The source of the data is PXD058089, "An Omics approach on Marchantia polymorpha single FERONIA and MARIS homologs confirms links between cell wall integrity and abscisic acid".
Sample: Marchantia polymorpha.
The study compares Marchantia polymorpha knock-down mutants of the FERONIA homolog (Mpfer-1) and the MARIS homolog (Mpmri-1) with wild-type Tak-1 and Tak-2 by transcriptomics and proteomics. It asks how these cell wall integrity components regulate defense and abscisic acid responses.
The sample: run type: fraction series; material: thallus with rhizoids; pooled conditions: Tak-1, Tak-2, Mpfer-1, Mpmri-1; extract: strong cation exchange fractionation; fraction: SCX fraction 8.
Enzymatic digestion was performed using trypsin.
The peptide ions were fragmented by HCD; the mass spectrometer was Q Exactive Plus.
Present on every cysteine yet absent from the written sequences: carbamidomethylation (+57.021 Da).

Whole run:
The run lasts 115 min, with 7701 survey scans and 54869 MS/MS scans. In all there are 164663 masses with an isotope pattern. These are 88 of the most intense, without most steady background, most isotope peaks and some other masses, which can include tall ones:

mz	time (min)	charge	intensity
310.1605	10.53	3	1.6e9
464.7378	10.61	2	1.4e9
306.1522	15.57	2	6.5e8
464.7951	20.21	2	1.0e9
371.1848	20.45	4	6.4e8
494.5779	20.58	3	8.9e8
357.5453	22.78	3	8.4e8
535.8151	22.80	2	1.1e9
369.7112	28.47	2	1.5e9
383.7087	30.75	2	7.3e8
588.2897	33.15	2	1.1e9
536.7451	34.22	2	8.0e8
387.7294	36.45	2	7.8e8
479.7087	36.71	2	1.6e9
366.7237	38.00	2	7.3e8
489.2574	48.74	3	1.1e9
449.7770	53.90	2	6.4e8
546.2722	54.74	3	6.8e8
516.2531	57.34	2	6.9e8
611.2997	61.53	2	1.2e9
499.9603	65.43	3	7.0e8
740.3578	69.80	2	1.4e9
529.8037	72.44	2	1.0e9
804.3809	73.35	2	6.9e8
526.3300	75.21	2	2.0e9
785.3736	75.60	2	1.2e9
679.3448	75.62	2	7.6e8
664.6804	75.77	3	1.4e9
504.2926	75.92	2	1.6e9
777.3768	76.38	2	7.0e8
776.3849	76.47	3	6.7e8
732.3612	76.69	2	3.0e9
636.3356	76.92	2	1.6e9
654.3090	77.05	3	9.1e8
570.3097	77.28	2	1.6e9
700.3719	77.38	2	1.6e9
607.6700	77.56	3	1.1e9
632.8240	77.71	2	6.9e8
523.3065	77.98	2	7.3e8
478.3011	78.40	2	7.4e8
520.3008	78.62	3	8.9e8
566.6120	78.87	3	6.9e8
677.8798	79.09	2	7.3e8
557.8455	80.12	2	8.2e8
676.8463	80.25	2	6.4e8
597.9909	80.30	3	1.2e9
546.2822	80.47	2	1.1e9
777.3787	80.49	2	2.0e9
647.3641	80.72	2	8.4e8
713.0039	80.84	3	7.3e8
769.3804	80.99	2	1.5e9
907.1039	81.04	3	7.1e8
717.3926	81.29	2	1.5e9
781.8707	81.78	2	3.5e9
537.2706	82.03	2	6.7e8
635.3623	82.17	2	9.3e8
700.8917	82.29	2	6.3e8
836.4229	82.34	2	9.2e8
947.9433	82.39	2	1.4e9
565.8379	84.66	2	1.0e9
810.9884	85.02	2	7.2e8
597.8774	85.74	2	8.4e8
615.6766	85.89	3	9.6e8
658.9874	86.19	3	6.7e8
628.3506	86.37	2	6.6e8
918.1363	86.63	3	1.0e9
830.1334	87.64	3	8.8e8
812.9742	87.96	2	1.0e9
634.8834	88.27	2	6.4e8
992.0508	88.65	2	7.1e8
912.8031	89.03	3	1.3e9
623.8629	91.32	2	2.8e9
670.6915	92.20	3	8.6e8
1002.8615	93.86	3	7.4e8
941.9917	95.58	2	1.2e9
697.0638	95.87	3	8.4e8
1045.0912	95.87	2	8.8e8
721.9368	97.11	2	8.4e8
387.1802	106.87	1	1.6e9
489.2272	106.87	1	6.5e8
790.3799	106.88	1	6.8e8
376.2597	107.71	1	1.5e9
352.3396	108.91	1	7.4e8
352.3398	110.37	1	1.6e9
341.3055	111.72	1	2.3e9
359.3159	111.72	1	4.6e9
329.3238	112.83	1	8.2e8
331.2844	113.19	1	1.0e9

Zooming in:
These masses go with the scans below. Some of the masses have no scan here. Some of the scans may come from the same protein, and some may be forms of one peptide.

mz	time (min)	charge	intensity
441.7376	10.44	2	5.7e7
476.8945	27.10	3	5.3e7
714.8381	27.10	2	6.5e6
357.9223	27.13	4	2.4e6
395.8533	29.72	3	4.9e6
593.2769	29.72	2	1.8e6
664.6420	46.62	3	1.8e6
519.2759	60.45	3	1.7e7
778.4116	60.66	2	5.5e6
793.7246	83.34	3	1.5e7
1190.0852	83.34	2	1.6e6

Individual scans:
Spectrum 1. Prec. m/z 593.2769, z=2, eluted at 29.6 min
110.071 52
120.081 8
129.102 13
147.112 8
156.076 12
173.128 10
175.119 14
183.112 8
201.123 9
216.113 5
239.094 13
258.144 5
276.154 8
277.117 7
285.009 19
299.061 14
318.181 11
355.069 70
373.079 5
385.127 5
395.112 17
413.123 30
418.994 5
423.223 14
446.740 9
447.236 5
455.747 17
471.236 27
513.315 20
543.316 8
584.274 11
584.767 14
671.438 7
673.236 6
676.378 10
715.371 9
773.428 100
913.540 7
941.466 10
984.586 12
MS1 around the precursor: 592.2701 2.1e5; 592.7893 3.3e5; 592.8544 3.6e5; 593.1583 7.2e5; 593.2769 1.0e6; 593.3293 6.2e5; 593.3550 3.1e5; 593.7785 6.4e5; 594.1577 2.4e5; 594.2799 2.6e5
Top hit: CDHPYPLQR - 99%
Protein: Glutathione S-transferase (AXG93_3846s1010, A0A176VKM0)
Peak annotations:
110.07 imm. H
175.12 y1
385.13 a3
395.11 b3-H2O
413.12 b3
447.24 y7-NH3++
455.75 y7++
513.32 y4
584.27 p-H2O++
584.77 p-NH3++
673.24 b5
676.38 y5
773.43 y6

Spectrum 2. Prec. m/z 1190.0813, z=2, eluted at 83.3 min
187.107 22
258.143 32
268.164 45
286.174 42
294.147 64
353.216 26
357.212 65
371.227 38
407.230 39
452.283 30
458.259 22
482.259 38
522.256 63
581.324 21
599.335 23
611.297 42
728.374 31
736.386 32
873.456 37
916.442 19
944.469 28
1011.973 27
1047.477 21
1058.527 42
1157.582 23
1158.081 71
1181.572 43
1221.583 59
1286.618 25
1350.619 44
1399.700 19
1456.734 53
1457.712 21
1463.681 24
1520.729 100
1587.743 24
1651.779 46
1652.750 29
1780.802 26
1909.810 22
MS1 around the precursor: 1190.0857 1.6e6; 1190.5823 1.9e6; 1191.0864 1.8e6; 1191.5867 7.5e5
Top hit: VSVALEEMGLEYNAHTIDIM(ox)K - 99%
Protein: Glutathione S-transferase (AXG93_3846s1010, A0A176VKM0)
Peak annotations:
187.11 b2
258.14 internal SVA
268.16 b3-H2O
286.17 b3
294.15 y2
357.21 b4
371.23 internal SVAL
407.23 y3
452.28 b5-H2O
458.26 y4-CH4SO
522.26 y4
581.32 b6-H2O
599.34 b6
611.30 y10++
728.37 b7
736.39 y6
873.46 y7
916.44 b9
944.47 y8
1011.97 y17++
1047.48 y18++
1058.53 y9
1157.58 y10-CH4SO
1158.08 p-CH4SO++
1181.57 p-NH3++
1221.58 y10
1350.62 y11
1456.73 y13-CH4SO
1520.73 y13
1651.78 y14
1780.80 y15

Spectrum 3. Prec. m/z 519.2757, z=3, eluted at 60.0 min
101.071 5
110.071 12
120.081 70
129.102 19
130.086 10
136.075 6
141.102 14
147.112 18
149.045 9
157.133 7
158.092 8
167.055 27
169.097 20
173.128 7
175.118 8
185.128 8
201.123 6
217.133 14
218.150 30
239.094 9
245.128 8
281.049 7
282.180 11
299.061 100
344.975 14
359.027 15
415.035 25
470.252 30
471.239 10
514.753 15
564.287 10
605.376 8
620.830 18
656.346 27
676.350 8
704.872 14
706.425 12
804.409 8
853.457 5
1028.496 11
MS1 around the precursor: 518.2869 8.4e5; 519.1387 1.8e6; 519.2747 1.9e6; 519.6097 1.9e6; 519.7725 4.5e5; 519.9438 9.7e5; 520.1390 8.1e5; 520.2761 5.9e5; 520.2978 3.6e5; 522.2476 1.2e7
Top hit: FPALVSHQESLEAK - 99%
Protein: Ribosomal protein (AXG93_1440s1070, A0A176W390)
Peak annotations:
101.07 imm. Q
110.07 imm. H
120.08 imm. F
129.10 y1-H2O
130.09 y1-NH3
141.10 internal PA-CO
147.11 y1
157.13 internal AL-CO
169.10 internal PA
185.13 internal AL
201.12 y2-NH3
217.13 a2
218.15 y2
245.13 b2
282.18 internal PAL
470.25 y13+++
471.24 y8++
514.75 y9++
564.29 y10++
620.83 y11++
656.35 y12++
676.35 y6
704.87 y13++
804.41 y7
1028.50 y9

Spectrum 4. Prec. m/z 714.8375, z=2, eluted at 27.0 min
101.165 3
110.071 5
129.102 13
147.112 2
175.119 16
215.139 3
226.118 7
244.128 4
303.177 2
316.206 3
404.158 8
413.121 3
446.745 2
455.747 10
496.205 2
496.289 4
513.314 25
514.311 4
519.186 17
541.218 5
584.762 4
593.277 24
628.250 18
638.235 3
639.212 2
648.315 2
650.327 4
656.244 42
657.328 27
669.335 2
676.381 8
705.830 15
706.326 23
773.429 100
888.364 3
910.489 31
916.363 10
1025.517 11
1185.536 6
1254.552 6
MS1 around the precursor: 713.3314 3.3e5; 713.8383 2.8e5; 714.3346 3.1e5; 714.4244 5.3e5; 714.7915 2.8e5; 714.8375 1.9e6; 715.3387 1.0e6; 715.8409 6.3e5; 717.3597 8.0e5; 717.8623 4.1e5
Against scan 1, this peptide measures about 243.12 Da heavier. Shared peaks include that scan's y1, y4, y5, y6 and y7++. Shifted by that mass: scan 1's b3 to 656.24 (b5 here), b5 to 916.36 (b7 here).
Top hit: DKCDHPYPLQR - 99%
Protein: Glutathione S-transferase (AXG93_3846s1010, A0A176VKM0)
Peak annotations:
110.07 imm. H
175.12 y1
226.12 b2-H2O
244.13 b2
303.18 y2
404.16 b3
413.12 internal CDH
455.75 y7++
496.29 y4-NH3
513.31 y4
519.19 b4
541.22 internal KCDH
584.76 y9-NH3++
593.28 y9++
628.25 a5
638.24 b5-H2O
639.21 b5-NH3
648.32 y10-H2O++
656.24 b5
657.33 y10++
676.38 y5
705.83 p-H2O++
706.33 p-NH3++
773.43 y6
888.36 a7
910.49 y7
916.36 b7
1025.52 y8
1185.54 y9
1254.55 b10

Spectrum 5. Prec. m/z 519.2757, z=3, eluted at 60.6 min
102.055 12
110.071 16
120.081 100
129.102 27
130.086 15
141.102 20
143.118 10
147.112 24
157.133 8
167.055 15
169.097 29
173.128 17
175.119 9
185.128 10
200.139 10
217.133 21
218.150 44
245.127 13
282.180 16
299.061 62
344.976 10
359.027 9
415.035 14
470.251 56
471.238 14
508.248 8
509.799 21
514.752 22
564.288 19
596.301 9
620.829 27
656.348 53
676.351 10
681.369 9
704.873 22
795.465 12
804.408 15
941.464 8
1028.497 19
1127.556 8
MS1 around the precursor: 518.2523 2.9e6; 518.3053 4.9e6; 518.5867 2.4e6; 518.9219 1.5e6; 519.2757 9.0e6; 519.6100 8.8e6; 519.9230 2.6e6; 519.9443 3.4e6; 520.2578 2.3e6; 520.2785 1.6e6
The same precursor as scan 3. Recurring here: that scan's y8++, y9, y9++, y10++, y11++, y12++, y13++ and y13+++.
Top hit: FPALVSHQESLEAK - 99%
Protein: Ribosomal protein (AXG93_1440s1070, A0A176W390)
Peak annotations:
102.06 imm. E
110.07 imm. H
120.08 imm. F
129.10 y1-H2O
130.09 y1-NH3
141.10 internal PA-CO
147.11 y1
157.13 internal AL-CO
169.10 internal PA
185.13 internal AL
200.14 y2-H2O
217.13 a2
218.15 y2
245.13 b2
282.18 internal PAL
470.25 y13+++
471.24 y8++
514.75 y9++
564.29 y10++
620.83 y11++
656.35 y12++
676.35 y6
704.87 y13++
804.41 y7
941.46 y8
1028.50 y9
1127.56 y10

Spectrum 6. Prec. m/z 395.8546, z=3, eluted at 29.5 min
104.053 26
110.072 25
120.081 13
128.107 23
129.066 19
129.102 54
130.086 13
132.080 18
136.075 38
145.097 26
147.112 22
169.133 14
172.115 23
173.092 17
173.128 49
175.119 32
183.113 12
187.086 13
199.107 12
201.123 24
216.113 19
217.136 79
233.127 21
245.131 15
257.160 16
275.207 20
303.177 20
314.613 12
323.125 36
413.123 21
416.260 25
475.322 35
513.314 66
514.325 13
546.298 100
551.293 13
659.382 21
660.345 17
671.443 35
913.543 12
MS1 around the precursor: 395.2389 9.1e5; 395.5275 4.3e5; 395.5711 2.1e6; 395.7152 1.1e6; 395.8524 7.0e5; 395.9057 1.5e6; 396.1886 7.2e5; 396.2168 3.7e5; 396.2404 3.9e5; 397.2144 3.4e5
Same neutral mass as scan 1, in a different charge state and at about the same time. Shared peaks include that scan's b3, y1 and y4.
Top hit: CDHPYPLQR - 99%
Protein: Glutathione S-transferase (AXG93_3846s1010, A0A176VKM0)
Peak annotations:
110.07 imm. H
136.08 imm. Y
175.12 y1
257.16 y4++
303.18 y2
413.12 b3
416.26 y3
513.31 y4

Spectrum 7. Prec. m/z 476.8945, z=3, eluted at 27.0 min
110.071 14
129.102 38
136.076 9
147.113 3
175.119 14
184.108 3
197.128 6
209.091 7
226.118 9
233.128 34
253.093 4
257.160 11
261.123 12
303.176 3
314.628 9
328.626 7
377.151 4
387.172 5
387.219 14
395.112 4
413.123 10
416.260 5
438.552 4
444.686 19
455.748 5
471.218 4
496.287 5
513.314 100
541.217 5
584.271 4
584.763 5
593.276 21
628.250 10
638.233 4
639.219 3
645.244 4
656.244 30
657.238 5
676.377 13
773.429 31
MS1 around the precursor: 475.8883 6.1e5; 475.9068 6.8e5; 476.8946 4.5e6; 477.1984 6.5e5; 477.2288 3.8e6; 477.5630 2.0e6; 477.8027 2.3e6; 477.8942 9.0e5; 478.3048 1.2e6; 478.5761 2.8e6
The same neutral mass as scan 4, in a different charge state and at about the same time. Recurring here: scan 4's b5, y1, y2, y4, y5, y6, y7++ and y9++.
Top hit: DKCDHPYPLQR - 98%
Protein: Glutathione S-transferase (AXG93_3846s1010, A0A176VKM0)
Peak annotations:
110.07 imm. H
136.08 imm. Y
175.12 y1
226.12 b2-H2O
233.13 internal PY-CO
253.09 internal DH
257.16 y4++
261.12 internal PY
303.18 y2
328.63 b5++
377.15 b6++
387.22 y6++
413.12 internal CDH
416.26 y3
438.55 y10+++
455.75 y7++
471.22 p-NH3+++
496.29 y4-NH3
513.31 y4
541.22 internal KCDH
584.27 y9-H2O++
584.76 y9-NH3++
593.28 y9++
628.25 a5
638.23 b5-H2O
639.22 b5-NH3
656.24 b5
676.38 y5
773.43 y6

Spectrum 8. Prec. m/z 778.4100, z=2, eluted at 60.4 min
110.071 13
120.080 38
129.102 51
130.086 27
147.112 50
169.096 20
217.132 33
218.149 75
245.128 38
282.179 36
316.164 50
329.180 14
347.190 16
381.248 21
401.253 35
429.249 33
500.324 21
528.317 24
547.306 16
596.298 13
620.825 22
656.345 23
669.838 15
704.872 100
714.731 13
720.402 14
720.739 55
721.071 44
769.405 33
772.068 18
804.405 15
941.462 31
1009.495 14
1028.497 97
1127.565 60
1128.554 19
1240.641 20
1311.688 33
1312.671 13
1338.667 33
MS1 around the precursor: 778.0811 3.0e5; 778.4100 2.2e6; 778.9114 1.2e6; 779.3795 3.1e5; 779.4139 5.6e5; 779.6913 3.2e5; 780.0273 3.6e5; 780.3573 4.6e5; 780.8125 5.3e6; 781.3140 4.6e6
Same neutral mass as scan 3, in a different charge state and at about the same time. The peaks in common include scan 3's b2, y1, y2, y7, y9, y11++, y12++ and y13++.
Top hit: FPALVSHQESLEAK - 99%
Protein: Ribosomal protein (AXG93_1440s1070, A0A176W390)
Peak annotations:
110.07 imm. H
120.08 imm. F
129.10 y1-H2O
130.09 y1-NH3
147.11 y1
169.10 internal PA
217.13 a2
218.15 y2
245.13 b2
282.18 internal PAL
316.16 b3
329.18 y3-H2O
347.19 y3
381.25 internal PALV
401.25 a4
429.25 b4
500.32 a5
528.32 b5
547.31 y5
620.83 y11++
656.35 y12++
669.84 b12++
704.87 y13++
769.41 p-H2O++
804.41 y7
941.46 y8
1009.50 b9
1028.50 y9
1127.57 y10
1240.64 y11
1311.69 y12
1338.67 b12

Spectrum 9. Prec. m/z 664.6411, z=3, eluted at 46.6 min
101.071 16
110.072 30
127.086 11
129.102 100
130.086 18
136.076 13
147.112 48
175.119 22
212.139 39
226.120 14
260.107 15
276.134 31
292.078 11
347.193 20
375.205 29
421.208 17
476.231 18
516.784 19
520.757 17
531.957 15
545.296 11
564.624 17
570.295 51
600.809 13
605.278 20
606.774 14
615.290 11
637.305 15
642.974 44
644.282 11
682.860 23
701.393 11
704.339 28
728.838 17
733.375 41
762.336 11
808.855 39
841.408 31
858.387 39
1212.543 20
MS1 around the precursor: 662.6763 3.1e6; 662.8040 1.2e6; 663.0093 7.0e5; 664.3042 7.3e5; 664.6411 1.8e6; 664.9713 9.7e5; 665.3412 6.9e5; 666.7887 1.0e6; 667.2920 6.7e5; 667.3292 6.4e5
Top hit: M(ox)KVCMLGDAQHVEEAEK via the M+1 peak - 99%
Protein: Ribosomal protein (AXG93_1440s1070, A0A176W390)
Peak annotations:
101.07 imm. Q
110.07 imm. H
129.10 y1-H2O
130.09 y1-NH3
147.11 y1
212.14 b2-CH4SO
260.11 internal VC
276.13 b2
292.08 internal CM
347.19 y3
375.21 b3
421.21 y7++
476.23 y4
520.76 y9++
605.28 y5
606.77 y11++
615.29 y16+++
642.97 p-CH4SO+++
644.28 b11++
704.34 y6
728.84 y13++
762.34 b6-NH3
808.86 y14++
841.41 y7
858.39 b15++
1212.54 y11

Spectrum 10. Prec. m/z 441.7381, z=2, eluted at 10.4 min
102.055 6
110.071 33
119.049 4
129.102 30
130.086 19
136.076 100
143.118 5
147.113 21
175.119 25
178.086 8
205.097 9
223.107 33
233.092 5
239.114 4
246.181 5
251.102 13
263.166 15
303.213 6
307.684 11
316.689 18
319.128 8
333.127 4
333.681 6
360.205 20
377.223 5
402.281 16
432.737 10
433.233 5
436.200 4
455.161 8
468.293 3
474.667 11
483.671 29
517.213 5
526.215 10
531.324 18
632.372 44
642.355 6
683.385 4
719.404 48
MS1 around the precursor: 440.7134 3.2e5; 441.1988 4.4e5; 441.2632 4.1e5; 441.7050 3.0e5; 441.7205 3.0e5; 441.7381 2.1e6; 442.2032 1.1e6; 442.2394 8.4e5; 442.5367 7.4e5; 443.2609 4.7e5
Top hit: YSTEVKR - 99%
Protein: Glutathione S-transferase (AXG93_3846s1010, A0A176VKM0)
Peak annotations:
102.06 imm. E
136.08 imm. Y
175.12 y1
223.11 a2
233.09 b2-H2O
251.10 b2
303.21 y2
307.68 y5-H2O++
316.69 y5++
360.21 y6++
402.28 y3
531.32 y4
632.37 y5
719.40 y6

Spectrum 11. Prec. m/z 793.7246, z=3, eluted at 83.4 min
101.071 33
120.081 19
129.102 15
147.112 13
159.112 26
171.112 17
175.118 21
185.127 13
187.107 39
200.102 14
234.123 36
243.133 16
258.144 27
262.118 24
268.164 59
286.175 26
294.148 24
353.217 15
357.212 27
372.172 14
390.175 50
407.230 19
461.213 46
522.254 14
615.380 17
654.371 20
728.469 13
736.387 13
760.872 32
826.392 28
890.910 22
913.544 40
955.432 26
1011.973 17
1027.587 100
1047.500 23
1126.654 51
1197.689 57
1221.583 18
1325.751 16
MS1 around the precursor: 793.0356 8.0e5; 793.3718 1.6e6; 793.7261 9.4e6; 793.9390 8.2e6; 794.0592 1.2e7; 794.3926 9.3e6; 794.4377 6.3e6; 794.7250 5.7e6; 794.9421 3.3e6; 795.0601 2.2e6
Same neutral mass as scan 2, at another charge and at about the same time. The peaks in common include that scan's b4, y2, y3, y4, y6, y10, y17++ and y18++.
Top hit: VSVALEEMGLEYNAHTIDIM(ox)K - 99%
Protein: Glutathione S-transferase (AXG93_3846s1010, A0A176VKM0)
Peak annotations:
129.10 y1-H2O
147.11 y1
159.11 a2
187.11 b2
258.14 internal SVA
268.16 b3-H2O
286.18 b3
294.15 y2
357.21 b4
372.17 internal LEE
407.23 y3
522.25 y4
736.39 y6
760.87 y13++
826.39 y14++
890.91 y15++
955.43 y16++
1011.97 y17++
1047.50 y18++
1221.58 y10

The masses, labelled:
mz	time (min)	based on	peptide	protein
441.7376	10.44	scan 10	YSTEVKR	Glutathione S-transferase (A0A176VKM0)
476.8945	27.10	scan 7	DKCDHPYPLQR	Glutathione S-transferase (A0A176VKM0)
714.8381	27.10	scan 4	DKCDHPYPLQR	Glutathione S-transferase (A0A176VKM0)
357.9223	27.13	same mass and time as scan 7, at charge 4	DKCDHPYPLQR	Glutathione S-transferase (A0A176VKM0)
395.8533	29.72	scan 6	CDHPYPLQR	Glutathione S-transferase (A0A176VKM0)
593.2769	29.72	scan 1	CDHPYPLQR	Glutathione S-transferase (A0A176VKM0)
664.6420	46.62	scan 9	M(ox)KVCMLGDAQHVEEAEK via the M+1 peak	Ribosomal protein (A0A176W390)
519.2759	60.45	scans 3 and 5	FPALVSHQESLEAK	Ribosomal protein (A0A176W390)
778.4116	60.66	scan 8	FPALVSHQESLEAK	Ribosomal protein (A0A176W390)
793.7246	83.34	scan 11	VSVALEEMGLEYNAHTIDIM(ox)K	Glutathione S-transferase (A0A176VKM0)
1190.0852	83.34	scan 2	VSVALEEMGLEYNAHTIDIM(ox)K	Glutathione S-transferase (A0A176VKM0)

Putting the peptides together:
- Scans 1, 2, 4, 6, 7, 10 and 11: 4 peptides of Glutathione S-transferase (AXG93_3846s1010, A0A176VKM0). These scans cover residues 68-88 and 176-193 of its 268 residues.
- Scans 3, 5, 8 and 9: 2 peptides of Ribosomal protein (AXG93_1440s1070, A0A176W390). These scans cover residues 171-187 and 242-255 of its 325 residues.